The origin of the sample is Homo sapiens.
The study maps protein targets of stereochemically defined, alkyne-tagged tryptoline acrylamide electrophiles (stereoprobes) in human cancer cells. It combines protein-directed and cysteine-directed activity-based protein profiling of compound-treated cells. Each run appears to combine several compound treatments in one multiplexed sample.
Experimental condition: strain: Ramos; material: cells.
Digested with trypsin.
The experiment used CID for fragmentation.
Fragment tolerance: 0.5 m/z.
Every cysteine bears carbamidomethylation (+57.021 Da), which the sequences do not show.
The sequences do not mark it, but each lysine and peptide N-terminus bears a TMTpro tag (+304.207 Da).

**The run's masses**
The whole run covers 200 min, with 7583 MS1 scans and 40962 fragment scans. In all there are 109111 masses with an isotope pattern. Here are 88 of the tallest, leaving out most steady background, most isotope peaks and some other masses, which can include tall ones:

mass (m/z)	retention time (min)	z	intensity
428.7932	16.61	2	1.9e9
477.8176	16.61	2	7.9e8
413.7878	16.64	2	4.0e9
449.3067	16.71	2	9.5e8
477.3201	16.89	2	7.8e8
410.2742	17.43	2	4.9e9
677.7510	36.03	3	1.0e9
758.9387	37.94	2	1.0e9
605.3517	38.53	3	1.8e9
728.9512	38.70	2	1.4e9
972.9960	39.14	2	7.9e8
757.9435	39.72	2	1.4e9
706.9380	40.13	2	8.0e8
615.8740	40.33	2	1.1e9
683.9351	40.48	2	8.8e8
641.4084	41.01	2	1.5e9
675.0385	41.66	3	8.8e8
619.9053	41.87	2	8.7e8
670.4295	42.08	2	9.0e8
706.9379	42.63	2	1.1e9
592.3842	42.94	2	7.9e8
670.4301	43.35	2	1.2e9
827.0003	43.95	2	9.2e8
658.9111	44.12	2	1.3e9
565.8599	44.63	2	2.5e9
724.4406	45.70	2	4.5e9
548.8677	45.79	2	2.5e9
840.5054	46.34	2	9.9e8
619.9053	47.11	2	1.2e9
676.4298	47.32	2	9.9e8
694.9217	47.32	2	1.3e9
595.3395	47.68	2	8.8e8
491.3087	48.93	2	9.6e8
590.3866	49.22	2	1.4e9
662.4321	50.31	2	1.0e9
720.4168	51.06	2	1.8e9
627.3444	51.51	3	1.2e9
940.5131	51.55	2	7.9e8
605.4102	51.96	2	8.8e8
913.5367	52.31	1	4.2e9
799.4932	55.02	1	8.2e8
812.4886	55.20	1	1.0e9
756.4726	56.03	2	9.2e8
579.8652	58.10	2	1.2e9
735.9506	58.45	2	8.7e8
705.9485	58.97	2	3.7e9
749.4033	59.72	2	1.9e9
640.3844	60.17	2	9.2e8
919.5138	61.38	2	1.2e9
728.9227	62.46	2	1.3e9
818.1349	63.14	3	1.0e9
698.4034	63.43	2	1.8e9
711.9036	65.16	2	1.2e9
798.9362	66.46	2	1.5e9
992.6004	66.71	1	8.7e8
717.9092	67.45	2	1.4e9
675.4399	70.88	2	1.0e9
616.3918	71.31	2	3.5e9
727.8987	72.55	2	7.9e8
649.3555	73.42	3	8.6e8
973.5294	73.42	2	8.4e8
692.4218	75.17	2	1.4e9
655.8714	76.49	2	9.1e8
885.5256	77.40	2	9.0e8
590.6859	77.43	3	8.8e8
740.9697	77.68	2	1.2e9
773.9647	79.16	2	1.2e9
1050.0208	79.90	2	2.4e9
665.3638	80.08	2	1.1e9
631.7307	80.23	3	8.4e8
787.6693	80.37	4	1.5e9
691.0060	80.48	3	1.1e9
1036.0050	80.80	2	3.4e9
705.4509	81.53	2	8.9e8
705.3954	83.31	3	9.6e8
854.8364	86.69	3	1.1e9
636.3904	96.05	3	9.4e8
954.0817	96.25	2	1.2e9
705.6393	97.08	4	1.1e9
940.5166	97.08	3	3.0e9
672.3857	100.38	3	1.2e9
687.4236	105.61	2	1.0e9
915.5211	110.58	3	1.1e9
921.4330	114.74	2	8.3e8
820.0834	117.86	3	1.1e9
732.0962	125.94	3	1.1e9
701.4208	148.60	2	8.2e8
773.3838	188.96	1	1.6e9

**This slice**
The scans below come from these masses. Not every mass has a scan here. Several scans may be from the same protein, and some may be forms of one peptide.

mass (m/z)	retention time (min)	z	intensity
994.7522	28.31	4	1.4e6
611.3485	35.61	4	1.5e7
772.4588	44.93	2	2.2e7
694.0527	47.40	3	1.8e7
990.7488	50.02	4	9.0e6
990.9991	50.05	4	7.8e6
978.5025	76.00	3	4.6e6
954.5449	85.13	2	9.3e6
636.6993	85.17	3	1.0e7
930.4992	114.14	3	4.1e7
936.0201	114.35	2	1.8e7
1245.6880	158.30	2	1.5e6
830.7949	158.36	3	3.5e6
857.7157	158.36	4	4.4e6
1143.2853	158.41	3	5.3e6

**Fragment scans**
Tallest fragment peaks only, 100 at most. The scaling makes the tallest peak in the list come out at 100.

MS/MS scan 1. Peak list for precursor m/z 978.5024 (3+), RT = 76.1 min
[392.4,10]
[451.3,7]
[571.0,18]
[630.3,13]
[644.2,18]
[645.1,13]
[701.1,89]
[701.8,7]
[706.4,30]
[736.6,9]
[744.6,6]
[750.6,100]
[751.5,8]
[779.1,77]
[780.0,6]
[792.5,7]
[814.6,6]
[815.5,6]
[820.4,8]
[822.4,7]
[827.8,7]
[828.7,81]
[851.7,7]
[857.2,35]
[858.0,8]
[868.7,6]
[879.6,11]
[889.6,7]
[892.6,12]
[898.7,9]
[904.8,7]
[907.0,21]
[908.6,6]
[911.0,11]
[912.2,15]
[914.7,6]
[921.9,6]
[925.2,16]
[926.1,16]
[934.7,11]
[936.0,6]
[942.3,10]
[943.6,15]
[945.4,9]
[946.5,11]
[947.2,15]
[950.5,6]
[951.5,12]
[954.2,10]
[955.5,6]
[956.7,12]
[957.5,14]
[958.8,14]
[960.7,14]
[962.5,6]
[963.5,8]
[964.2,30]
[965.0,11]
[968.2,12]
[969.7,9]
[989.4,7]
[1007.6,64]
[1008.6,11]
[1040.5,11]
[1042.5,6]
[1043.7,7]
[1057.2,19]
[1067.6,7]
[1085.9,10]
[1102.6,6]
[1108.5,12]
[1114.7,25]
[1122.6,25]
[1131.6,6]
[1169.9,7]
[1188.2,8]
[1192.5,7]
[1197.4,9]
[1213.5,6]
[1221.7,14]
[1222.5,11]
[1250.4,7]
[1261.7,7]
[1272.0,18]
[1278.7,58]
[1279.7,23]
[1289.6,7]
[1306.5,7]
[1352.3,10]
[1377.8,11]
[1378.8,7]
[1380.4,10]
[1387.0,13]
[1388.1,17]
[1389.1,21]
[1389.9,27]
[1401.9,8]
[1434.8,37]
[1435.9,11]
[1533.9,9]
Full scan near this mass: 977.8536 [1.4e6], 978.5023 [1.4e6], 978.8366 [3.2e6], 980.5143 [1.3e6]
Candidate sequences: {"NKCEFLVGVGVDGEDNTVGCR": "very strong, 99%"}
Protein: tRNA (uracil-5-)-methyltransferase homolog A (TRMT2A, Q8IZ69)
Fragment assignments: 750.6 [b7^2] | 701.1 [b6^2] | 828.7 [b9^2] | 779.1 [b8^2] | 1007.6 [y9] | 1278.7 [y12] | 1434.8 [y14] | 857.2 [b10^2] | 964.2 [b12^2] | 706.4 [y6] | 1114.7 [b15^2] | 1122.6 [y10] | 1279.7 [y12 isotope] | 1057.2 [b14^2] | 571.0 [b4^2] | 1272.0 [b18^2] | 1221.7 [y11] | 1435.9 [y14 isotope] | 1377.8 [y13] | 1008.6 [y9 isotope] | 392.4 [y3] | 1380.4 [b20^2] | 1533.9 [y15] | 851.7 [b2] | 1378.8 [y13 isotope] | 950.5 [y8]

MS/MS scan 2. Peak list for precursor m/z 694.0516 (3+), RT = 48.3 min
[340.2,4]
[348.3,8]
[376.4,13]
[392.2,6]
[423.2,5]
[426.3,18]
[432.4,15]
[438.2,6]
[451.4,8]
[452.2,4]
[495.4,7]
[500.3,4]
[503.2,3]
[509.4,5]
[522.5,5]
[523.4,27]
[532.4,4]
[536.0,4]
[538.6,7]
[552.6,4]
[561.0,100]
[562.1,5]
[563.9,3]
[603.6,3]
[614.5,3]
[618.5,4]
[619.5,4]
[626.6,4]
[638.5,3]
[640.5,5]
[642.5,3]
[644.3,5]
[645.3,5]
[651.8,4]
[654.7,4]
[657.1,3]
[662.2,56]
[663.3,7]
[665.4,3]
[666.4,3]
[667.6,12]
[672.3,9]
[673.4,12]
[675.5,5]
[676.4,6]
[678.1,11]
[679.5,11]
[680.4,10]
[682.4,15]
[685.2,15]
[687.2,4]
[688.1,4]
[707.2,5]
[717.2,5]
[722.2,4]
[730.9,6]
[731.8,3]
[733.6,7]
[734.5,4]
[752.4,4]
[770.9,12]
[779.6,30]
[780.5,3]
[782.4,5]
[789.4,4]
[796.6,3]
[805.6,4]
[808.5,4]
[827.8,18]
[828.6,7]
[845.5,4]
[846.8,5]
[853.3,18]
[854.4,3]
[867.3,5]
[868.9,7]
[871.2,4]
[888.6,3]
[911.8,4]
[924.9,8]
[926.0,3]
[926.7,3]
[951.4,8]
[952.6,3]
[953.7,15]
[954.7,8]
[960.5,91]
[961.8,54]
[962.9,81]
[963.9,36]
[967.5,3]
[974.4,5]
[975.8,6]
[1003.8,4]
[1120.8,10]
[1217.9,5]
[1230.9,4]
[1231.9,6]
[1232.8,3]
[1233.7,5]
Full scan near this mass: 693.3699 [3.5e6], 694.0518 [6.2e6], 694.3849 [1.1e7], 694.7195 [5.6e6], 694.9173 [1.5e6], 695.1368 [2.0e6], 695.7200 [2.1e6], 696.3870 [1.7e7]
Candidate sequences: {"AFPPGADGAELAPRPGPR": "very strong, 99%"}
Protein: Coiled-coil domain-containing protein 117 (CCDC117, Q8IWD4)
Fragment assignments: 561.0 [y11^2] | 960.5 [b7] | 779.6 [y16^2] | 523.4 [b2] | 853.3 [y17^2] | 827.8 [b14^2] | 426.3 [y4] | 953.7 [b17^2] | 432.4 [y8^2] | 682.4 [y14^2] | 376.4 [b1] | 673.4 [y14-H2O^2] | 679.5 [y6] | 1120.8 [y11] | 348.3 [a1] | 495.4 [a2] | 730.9 [y15^2]

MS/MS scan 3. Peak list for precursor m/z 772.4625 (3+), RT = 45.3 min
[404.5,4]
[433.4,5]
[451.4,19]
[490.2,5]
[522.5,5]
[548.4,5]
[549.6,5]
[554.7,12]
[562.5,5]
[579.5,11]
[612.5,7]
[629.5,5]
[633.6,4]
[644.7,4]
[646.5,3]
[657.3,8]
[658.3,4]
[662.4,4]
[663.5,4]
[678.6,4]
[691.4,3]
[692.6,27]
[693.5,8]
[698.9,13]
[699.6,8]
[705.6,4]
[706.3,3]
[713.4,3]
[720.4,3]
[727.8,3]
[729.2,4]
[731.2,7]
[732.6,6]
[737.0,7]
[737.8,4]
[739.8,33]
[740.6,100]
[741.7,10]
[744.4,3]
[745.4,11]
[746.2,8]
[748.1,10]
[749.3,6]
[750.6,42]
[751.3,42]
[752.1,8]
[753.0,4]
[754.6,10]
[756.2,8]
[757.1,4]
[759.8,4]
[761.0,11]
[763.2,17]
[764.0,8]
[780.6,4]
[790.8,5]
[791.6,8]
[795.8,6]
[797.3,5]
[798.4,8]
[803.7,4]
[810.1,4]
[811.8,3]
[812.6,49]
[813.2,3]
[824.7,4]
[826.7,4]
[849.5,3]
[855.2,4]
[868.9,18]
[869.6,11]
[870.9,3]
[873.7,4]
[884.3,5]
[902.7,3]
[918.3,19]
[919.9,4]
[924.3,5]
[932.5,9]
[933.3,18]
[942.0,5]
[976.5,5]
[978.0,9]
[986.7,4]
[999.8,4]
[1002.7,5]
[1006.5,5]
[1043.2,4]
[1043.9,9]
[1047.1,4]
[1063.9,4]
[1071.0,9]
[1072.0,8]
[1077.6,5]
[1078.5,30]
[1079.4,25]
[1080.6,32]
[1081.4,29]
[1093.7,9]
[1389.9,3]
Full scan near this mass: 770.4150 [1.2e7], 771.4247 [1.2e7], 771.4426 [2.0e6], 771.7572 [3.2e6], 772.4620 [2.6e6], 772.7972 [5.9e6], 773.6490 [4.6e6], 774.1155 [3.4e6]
Candidate sequences: {"KQLECEQVLQK": "very strong, 99%"}
Protein: tRNA (uracil-5-)-methyltransferase homolog A (TRMT2A, Q8IZ69)
Fragment assignments: 812.6 [b8^2] | 692.6 [y3] | 451.4 [y1] | 868.9 [b9^2] | 933.3 [b10^2] | 763.2 [b7^2] | 698.9 [b6^2] | 554.7 [b4^2] | 579.5 [y2] | 791.6 [y4] | 693.5 [y3 isotope]

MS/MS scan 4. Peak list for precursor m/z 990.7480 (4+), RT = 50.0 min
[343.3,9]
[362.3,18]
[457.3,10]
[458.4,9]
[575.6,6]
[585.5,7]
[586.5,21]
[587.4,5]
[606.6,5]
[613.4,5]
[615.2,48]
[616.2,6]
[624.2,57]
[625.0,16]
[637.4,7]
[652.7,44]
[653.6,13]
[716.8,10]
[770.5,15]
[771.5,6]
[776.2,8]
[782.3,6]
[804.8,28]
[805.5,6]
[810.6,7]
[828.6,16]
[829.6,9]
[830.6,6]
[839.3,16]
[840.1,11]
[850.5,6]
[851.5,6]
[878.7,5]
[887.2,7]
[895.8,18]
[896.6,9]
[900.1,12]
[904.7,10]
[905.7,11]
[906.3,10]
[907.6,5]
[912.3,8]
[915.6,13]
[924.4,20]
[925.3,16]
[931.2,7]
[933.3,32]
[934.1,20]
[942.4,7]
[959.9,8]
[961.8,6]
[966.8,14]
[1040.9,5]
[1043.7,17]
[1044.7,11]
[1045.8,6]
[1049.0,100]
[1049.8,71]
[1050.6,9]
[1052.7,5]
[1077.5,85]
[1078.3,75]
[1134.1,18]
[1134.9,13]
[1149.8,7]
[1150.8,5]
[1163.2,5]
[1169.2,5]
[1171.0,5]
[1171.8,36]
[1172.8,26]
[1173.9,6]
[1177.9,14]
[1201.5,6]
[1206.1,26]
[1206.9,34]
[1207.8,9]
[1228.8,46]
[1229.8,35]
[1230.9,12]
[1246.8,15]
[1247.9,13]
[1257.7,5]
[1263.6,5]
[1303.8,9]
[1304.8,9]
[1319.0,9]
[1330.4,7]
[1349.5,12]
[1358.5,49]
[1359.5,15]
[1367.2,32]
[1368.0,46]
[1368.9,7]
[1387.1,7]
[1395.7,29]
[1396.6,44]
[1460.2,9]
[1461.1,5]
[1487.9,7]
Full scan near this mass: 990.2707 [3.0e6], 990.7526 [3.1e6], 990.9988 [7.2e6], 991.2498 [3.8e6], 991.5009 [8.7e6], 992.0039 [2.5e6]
Candidate sequences: {"GPPGSQSQQGPPQGSLGPPPQGGMQGPPGPQGQQNPAR": "very strong, 99%"}
Protein: pre-mRNA 3' end processing protein WDR33 (WDR33, Q9C0J8)
Fragment assignments: 624.2 [y12^2] | 1228.8 [b10] | 652.7 [y13^2] | 1171.8 [b9] | 1229.8 [b10 isotope] | 933.3 [b17^2] | 1172.8 [b9 isotope] | 362.3 [b1] | 1134.1 [y23^2 or b21-H2O^2] | 1043.7 [b8] | 828.6 [b6] | 770.5 [y7] | 1246.8 [y12] | 1247.9 [y12 isotope] | 915.6 [b7] | 1044.7 [b8 isotope] | 457.3 [y4] | 829.6 [b6 isotope] | 1303.8 [y13] | 343.3 [y3] | 585.5 [y5] | 1149.8 [y11] | 771.5 [y7 isotope] | 575.6 [y11^2] | 613.4 [b4] | 1150.8 [y11 isotope] | 1052.7 [y10]

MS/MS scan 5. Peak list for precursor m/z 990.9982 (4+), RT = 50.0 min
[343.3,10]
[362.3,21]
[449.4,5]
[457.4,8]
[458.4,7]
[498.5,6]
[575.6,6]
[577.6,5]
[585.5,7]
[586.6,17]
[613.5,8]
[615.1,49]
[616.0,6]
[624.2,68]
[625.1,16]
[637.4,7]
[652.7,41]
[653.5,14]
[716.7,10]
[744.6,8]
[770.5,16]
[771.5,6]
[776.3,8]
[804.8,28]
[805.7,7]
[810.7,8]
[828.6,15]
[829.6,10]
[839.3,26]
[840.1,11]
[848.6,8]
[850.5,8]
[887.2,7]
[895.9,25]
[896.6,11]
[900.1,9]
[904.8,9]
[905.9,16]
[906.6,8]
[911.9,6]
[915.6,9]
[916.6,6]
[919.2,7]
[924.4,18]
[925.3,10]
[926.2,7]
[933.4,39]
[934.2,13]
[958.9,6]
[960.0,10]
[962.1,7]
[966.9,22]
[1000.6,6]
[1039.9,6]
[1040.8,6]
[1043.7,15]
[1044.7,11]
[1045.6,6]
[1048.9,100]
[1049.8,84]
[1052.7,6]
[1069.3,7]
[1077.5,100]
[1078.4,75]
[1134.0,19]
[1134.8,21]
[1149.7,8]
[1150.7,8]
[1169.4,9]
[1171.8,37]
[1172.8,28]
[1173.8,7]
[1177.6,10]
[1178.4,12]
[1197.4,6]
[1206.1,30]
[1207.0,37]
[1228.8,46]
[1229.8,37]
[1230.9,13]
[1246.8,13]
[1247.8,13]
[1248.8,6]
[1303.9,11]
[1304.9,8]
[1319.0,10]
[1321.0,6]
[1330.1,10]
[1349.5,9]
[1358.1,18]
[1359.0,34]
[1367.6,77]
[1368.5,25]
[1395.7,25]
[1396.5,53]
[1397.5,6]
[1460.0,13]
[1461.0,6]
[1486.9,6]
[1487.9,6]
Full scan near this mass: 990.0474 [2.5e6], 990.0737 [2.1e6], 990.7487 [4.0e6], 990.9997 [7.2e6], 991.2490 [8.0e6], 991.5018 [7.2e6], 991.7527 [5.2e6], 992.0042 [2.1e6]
Candidate sequences: {"GPPGSQSQQGPPQGSLGPPPQGGMQGPPGPQ(+0.98)GQQNPAR": "very weak, 35%", "GPPGSQSQQGPPQGSLGPPPQGGMQ(+0.98)GPPGPQGQQNPAR": "very weak, 20%", "GPPGSQSQQGPPQGSLGPPPQGGMQGPPGPQGQ(+0.98)QNPAR": "very weak, 15%", "GPPGSQSQQGPPQGSLGPPPQGGMQGPPGPQGQQ(+0.98)NPAR": "very weak, 10%"}
The site of the modification is ambiguous.
Protein: pre-mRNA 3' end processing protein WDR33 (WDR33, Q9C0J8), if the peptide is right
Fragment assignments (best match): 1077.5 [y22^2] | 1048.9 [y21^2] | 1367.6 [y28^2] | 615.1 [b10^2] | 1228.8 [b10] | 933.4 [b17^2] | 1171.8 [b9] | 1229.8 [b10 isotope] | 1206.1 [y25^2] | 1172.8 [b9 isotope] | 1395.7 [y29^2] | 362.3 [b1] | 1134.0 [b21-H2O^2 or y23^2] | 1358.1 [b26^2] | 770.5 [y7] | 1043.7 [b8] | 828.6 [b6] | 1247.8 [y12] | 1460.0 [y30^2] | 1044.7 [b8 isotope] | 829.6 [b6 isotope] | 343.3 [y3] | 1177.6 [y24^2] | 1319.0 [y27^2] | 915.6 [b7] | 457.4 [y4] | 613.5 [b4] | 585.5 [y5] | 771.5 [y7 isotope] | 916.6 [b7 isotope] | 1000.6 [y20^2] | 1248.8 [y12 isotope]

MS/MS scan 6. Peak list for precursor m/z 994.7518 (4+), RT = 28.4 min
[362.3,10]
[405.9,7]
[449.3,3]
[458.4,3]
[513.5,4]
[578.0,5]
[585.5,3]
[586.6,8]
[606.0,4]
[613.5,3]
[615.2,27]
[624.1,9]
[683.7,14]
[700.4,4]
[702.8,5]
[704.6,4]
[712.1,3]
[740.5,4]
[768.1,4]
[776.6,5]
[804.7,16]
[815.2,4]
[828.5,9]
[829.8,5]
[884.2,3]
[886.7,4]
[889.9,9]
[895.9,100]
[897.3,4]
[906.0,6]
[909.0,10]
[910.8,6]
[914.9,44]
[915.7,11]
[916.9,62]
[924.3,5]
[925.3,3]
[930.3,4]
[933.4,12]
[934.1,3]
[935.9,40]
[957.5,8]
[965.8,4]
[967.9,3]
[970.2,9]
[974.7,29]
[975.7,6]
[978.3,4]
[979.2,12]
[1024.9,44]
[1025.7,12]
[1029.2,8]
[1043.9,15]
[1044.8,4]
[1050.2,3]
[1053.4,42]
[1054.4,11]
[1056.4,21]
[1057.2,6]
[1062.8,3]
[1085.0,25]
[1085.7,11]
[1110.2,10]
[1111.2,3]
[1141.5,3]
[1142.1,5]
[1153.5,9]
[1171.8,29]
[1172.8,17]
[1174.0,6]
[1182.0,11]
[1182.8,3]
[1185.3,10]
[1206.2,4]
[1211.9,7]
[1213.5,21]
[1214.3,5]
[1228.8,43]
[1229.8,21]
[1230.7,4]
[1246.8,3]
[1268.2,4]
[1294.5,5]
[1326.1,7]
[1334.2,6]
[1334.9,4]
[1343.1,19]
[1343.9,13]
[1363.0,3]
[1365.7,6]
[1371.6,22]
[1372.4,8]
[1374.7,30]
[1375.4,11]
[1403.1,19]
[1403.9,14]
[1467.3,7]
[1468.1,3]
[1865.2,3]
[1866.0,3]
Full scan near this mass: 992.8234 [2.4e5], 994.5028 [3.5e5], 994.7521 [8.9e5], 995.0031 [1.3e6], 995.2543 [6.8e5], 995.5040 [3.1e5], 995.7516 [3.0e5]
Against scan 4, this peptide measures about 16.02 Da heavier. Shared peaks include that scan's b6, b8, b9, b10, b17^2, y5, y12 and y12^2.
Candidate sequences: {"GPPGSQSQQGPPQGSLGPPPQGGM(+15.99)QGPPGPQGQQNPAR": "strong, 90%"}
Protein: pre-mRNA 3' end processing protein WDR33 (WDR33, Q9C0J8)
Fragment assignments: 1228.8 [b10] | 1374.7 [y28^2] | 1171.8 [b9] | 1085.0 [y22^2] | 1229.8 [b10 isotope] | 1056.4 [y21^2] | 1213.5 [y25^2] | 1403.1 [y29^2] | 1172.8 [b9 isotope] | 804.7 [b14^2] | 1043.9 [b8] | 933.4 [b17^2] | 1025.7 [b8-H2O] | 362.3 [b1] | 1185.3 [y24^2] | 828.5 [b6] | 624.1 [y12^2] | 586.6 [b9^2] | 1467.3 [y30^2] | 1044.8 [b8 isotope] | 700.4 [b5] | 1246.8 [y12] | 1866.0 [b17 isotope] | 585.5 [y5] | 613.5 [b4] | 1865.2 [b17]

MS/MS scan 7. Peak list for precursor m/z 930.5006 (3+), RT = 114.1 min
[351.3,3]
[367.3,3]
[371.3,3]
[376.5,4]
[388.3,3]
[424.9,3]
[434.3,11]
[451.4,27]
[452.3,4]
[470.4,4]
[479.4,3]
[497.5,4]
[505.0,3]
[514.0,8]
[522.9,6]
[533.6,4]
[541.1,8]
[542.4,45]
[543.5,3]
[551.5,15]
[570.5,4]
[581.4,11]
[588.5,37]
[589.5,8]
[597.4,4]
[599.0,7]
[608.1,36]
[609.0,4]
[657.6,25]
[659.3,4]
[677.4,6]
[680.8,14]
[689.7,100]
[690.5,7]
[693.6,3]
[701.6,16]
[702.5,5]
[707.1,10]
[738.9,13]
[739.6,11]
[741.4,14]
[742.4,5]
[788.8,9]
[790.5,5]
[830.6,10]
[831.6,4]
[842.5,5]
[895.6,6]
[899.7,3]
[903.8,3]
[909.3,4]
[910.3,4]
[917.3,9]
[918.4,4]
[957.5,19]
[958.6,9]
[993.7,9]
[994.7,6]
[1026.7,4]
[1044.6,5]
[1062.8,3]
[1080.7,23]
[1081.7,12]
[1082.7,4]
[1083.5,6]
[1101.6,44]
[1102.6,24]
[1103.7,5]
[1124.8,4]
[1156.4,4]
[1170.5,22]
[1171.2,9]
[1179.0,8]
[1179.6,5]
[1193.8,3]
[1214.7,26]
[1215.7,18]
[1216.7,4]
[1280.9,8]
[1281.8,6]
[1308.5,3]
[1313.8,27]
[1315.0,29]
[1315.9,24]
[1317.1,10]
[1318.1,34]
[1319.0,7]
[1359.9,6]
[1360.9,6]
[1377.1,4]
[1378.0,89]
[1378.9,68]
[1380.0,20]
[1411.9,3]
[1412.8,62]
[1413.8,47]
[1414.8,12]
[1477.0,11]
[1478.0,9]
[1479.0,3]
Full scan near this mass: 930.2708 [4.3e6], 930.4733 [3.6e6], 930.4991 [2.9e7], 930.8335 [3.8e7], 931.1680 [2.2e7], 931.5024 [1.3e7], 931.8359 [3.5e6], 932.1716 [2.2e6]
Candidate sequences: {"EFCTDSGLVVPSISYELHK": "very strong, 99%"}
Protein: Enhancer of mRNA-decapping protein 3 (EDC3, Q96F86)
Fragment assignments: 689.7 [y9^2] | 1378.0 [y9] | 1378.9 [y9 isotope] | 1412.8 [b10] | 1413.8 [b10 isotope] | 1101.6 [b7] | 588.5 [y2] | 608.1 [b8^2] | 451.4 [y1] | 1313.8 [b9] | 1214.7 [b8] | 657.6 [b9^2] | 1102.6 [b7 isotope] | 1080.7 [y6] | 957.5 [b5] | 1215.7 [b8 isotope] | 701.6 [y3] | 551.5 [b7^2] | 741.4 [b3] | 738.9 [y10^2] | 1081.7 [y6 isotope] | 1477.0 [y10] | 434.3 [b1] | 581.4 [b2] | 830.6 [y4] | 707.1 [b10^2] | 788.8 [y11^2] | 1478.0 [y10 isotope] | 993.7 [y5] | 917.3 [y14^2] | 958.6 [b5 isotope] | 1179.0 [y18^2] | 589.5 [y2 isotope] | 1280.9 [y8] | 1359.9 [y9-H2O] | 1360.9 [y9-H2O isotope] | 1281.8 [y8 isotope] | 994.7 [y5 isotope] | 702.5 [y3 isotope] | 842.5 [b4] | 1044.6 [b6] | 742.4 [b3 isotope] | 452.3 [y1 isotope] | 570.5 [y2-H2O] | 831.6 [y4 isotope] | 597.4 [y7^2] | 1193.8 [y7] | 351.3 [y3^2] | 1062.8 [y6-H2O]

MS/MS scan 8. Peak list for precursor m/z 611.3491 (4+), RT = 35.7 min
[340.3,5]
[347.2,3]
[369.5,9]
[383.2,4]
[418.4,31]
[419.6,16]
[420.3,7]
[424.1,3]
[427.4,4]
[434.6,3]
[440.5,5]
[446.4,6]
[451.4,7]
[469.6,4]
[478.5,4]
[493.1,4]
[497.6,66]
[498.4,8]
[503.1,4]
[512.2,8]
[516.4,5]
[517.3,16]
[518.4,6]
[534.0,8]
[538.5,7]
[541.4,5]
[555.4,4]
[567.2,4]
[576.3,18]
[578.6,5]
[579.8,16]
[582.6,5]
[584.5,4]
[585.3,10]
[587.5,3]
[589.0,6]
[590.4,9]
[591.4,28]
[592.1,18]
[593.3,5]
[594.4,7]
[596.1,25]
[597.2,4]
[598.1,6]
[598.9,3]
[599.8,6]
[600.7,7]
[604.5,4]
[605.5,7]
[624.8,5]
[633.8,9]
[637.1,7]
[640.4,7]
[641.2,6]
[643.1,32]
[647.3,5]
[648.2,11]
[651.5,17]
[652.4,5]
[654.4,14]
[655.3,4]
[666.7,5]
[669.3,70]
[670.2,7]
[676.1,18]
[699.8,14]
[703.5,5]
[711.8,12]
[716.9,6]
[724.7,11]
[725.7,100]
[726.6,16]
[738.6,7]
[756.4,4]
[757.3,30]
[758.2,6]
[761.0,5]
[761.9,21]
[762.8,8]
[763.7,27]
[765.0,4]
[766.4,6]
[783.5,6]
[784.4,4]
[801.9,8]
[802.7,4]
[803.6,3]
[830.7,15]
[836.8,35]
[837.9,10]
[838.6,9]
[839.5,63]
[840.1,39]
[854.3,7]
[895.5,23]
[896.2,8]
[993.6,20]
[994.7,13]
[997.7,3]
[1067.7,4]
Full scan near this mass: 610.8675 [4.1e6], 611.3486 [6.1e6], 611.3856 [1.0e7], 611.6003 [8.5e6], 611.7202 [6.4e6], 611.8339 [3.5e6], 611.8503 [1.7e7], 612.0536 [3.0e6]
Candidate sequences: {"KTPSQEGLPLEHVAGDR": "very strong, 99%"}
Protein: tRNA (uracil-5-)-methyltransferase homolog A (TRMT2A, Q8IZ69)
Fragment assignments: 725.7 [b8^2] | 669.3 [b7^2] | 497.6 [y9^2] | 643.1 [b12^3] | 418.4 [y4] | 895.5 [b11^2] | 993.6 [y9] | 676.1 [b13^3] | 517.3 [y5] | 830.7 [b10^2] | 654.4 [y6] | 699.8 [b14^3] | 994.7 [y9 isotope] | 838.6 [b2] | 369.5 [b1^2] | 512.2 [b4^2] | 518.4 [y5 isotope] | 783.5 [y7] | 655.3 [y6 isotope] | 347.2 [y3]

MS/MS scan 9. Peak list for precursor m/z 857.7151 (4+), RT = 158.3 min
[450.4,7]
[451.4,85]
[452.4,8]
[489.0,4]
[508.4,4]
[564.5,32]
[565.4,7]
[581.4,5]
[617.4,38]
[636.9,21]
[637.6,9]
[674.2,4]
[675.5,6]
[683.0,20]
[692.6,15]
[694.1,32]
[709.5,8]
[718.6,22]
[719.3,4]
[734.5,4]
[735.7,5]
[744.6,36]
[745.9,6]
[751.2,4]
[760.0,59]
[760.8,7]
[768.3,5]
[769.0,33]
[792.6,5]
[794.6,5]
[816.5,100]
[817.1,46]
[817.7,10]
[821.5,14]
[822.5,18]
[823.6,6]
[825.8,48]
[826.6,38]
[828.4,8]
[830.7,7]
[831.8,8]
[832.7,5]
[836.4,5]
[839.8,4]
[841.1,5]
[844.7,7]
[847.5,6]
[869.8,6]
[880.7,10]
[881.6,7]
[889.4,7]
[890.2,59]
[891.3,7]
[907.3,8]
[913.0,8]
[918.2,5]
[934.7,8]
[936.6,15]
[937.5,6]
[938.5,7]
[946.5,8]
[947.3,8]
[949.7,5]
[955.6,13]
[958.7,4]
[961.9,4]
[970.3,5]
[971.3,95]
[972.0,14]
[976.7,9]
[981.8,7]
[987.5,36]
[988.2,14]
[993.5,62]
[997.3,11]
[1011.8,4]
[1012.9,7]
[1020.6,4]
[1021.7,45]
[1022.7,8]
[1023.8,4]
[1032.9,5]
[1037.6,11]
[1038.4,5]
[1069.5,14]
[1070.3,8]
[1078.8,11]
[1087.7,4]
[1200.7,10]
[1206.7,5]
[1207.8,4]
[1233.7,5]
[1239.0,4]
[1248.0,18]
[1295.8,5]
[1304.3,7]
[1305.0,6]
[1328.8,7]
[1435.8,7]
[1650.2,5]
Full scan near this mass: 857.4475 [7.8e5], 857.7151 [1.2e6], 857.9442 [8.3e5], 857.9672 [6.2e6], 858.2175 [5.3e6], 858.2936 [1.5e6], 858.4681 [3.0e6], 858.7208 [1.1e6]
Candidate sequences: {"TQAEIEQEMATLQYTNPQLLEQLK": "very strong, 99%"}
Protein: pre-mRNA 3' end processing protein WDR33 (WDR33, Q9C0J8)
Fragment assignments: 816.5 [b12-H2O^2] | 971.3 [b14^2] | 451.4 [y1] | 890.2 [y12^2] | 825.8 [b12^2] | 1021.7 [b15^2] | 617.4 [b8^2] | 744.6 [y10^2] | 769.0 [b11^2] | 694.1 [y9^2] | 564.5 [y2] | 718.6 [b10^2] | 636.9 [y8^2] | 683.0 [b9^2] | 1248.0 [b19^2] | 692.6 [y3] | 988.2 [y14-H2O^2] | 1069.5 [b16-H2O^2] | 821.5 [y4] | 997.3 [y14^2] | 1078.8 [b16^2] | 880.7 [b13-H2O^2] | 976.7 [b6] | 934.7 [y5] | 946.5 [y13^2] | 452.4 [y1 isotope] | 565.4 [y2 isotope] | 1304.3 [b20^2] | 1435.8 [b10] | 675.5 [y3-NH3] | 847.5 [b5] | 1032.9 [y15^2] | 1233.7 [b8] | 734.5 [b4] | 958.7 [b6-H2O] | 1087.7 [b7-NH3]

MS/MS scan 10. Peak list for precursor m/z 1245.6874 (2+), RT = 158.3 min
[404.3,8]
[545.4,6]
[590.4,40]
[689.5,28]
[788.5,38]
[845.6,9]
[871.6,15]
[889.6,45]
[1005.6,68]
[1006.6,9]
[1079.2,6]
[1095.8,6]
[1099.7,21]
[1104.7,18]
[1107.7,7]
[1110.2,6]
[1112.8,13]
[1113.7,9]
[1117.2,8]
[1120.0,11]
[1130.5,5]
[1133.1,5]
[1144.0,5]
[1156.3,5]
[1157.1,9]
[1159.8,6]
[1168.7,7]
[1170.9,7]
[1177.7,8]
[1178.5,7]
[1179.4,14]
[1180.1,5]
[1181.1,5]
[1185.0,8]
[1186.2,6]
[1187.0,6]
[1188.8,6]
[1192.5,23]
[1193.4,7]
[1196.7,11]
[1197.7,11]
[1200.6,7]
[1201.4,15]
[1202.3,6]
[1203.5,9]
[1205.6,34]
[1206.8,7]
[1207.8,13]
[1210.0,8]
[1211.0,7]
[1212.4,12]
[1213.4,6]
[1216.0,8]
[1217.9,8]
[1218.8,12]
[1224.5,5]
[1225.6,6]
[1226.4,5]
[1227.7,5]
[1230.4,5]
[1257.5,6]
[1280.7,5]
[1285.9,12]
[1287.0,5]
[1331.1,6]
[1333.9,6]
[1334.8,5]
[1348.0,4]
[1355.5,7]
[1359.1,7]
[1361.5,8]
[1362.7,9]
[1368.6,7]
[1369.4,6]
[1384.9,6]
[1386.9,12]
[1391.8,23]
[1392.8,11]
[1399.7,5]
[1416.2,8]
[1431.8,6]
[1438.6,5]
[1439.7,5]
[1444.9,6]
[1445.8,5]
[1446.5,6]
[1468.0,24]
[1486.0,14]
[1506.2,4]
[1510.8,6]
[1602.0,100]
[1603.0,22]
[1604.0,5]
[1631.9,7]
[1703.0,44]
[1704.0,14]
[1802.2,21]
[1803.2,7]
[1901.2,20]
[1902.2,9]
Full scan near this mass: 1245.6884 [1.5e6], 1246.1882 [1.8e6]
Candidate sequences: {"VADVVTPLWTVPYAEQLER": "very strong, 99%"}
Protein: tRNA (uracil-5-)-methyltransferase homolog A (TRMT2A, Q8IZ69)
Fragment assignments: 1602.0 [y13] | 1005.6 [y8] | 889.6 [b6] | 1703.0 [y14] | 590.4 [b3] | 788.5 [b5] | 1205.6 [y10] | 689.5 [b4] | 1468.0 [b11-H2O] | 1391.8 [y11] | 1603.0 [y13 isotope] | 1099.7 [b8] | 1802.2 [y15] | 1901.2 [y16] | 1104.7 [y9] | 871.6 [b6-H2O] | 1486.0 [b11] | 1704.0 [y14 isotope] | 1386.9 [b10] | 1285.9 [b9] | 1392.8 [y11 isotope] | 1006.6 [y8 isotope] | 1902.2 [y16 isotope] | 404.3 [b1] | 1803.2 [y15 isotope] | 1188.8 [y10-NH3] | 545.4 [y4] | 1287.0 [b9 isotope]

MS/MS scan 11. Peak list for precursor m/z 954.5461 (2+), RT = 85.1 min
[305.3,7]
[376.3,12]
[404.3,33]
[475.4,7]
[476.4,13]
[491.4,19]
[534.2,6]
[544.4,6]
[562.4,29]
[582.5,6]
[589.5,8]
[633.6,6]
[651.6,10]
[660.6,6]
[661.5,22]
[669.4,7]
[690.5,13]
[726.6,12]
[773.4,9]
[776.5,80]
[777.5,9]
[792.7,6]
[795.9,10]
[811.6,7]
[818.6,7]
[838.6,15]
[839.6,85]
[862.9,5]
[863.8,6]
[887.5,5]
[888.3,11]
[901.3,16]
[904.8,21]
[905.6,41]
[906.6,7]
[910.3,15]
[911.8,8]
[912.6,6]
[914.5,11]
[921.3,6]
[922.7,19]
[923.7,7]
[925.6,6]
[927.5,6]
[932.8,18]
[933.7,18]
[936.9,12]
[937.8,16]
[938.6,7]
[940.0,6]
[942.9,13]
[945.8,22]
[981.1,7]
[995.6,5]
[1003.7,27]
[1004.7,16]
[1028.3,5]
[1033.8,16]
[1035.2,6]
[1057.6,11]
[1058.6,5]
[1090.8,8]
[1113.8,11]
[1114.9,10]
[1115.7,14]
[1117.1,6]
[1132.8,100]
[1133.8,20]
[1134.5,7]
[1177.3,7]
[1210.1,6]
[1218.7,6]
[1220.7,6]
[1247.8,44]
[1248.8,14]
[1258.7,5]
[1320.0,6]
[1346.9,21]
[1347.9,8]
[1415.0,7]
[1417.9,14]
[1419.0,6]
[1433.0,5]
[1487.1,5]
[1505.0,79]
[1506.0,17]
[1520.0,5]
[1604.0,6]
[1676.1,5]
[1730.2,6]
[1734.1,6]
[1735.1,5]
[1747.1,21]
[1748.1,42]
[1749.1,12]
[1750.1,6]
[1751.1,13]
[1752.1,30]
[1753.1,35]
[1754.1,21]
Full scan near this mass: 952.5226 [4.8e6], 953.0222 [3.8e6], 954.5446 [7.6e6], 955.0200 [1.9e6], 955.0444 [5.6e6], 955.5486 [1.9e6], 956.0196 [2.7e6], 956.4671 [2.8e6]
Candidate sequences: {"VSAVDQVSQTISLTR": "very strong, 99%"}
Protein: Enhancer of mRNA-decapping protein 3 (EDC3, Q96F86)
Fragment assignments: 1132.8 [y10] | 776.5 [b5] | 1505.0 [y14] | 1247.8 [y11] | 905.6 [y8] | 404.3 [b1] | 562.4 [b3] | 1003.7 [b7] | 945.8 [prec-H2O^2] | 661.5 [b4] | 1346.9 [y12] | 904.8 [b6] | 1133.8 [y10 isotope] | 491.4 [b2] | 1506.0 [y14 isotope] | 1004.7 [y9] | 1248.8 [y11 isotope] | 1115.7 [y10-NH3] | 1417.9 [y13] | 476.4 [y4] | 690.5 [y6] | 376.3 [a1] | 777.5 [b5 isotope] | 1090.8 [b8] | 589.5 [y5] | 1347.9 [y12 isotope] | 906.6 [y8 isotope] | 1415.0 [b11-H2O] | 818.6 [y7] | 1734.1 [b14] | 1218.7 [b9] | 544.4 [b3-H2O] | 633.6 [a4] | 1419.0 [y13 isotope] | 1735.1 [b14 isotope] | 1433.0 [b11] | 1520.0 [b12]

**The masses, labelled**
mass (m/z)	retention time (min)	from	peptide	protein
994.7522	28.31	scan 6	GPPGSQSQQGPPQGSLGPPPQGGM(+15.99)QGPPGPQGQQNPAR	WDR33
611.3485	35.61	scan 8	KTPSQEGLPLEHVAGDR	TRMT2A
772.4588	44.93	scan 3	KQLECEQVLQK	TRMT2A
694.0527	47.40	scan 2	AFPPGADGAELAPRPGPR	CCDC117
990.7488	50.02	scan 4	GPPGSQSQQGPPQGSLGPPPQGGMQGPPGPQGQQNPAR	WDR33
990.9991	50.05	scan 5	GPPGSQSQQGPPQGSLGPPPQGGMQGPPGPQ(+0.98)GQQNPAR (only a guess)	WDR33, if the peptide is right
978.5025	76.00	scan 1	NKCEFLVGVGVDGEDNTVGCR	TRMT2A
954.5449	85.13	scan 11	VSAVDQVSQTISLTR	EDC3
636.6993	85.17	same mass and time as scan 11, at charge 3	VSAVDQVSQTISLTR	EDC3
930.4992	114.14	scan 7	EFCTDSGLVVPSISYELHK	EDC3
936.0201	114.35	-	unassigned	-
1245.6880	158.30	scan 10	VADVVTPLWTVPYAEQLER	TRMT2A
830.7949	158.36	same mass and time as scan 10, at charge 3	VADVVTPLWTVPYAEQLER	TRMT2A
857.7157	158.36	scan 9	TQAEIEQEMATLQYTNPQLLEQLK	WDR33
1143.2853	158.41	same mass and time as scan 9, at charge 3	TQAEIEQEMATLQYTNPQLLEQLK	WDR33

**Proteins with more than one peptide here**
- Scans 1, 3, 8 and 10: 4 peptides of tRNA (uracil-5-)-methyltransferase homolog A (TRMT2A, Q8IZ69). These scans cover residues 168-197, 241-261 and 375-391 of its 625 residues.
- Scans 4, 6 and 9: 2 peptides of pre-mRNA 3' end processing protein WDR33 (WDR33, Q9C0J8). These scans cover residues 537-560 and 854-891 of its 1336 residues. Scan 5 may belong here too.
- Scans 7 and 11: 2 peptides of Enhancer of mRNA-decapping protein 3 (EDC3, Q96F86). These scans cover residues 25-39 and 270-288 of its 508 residues.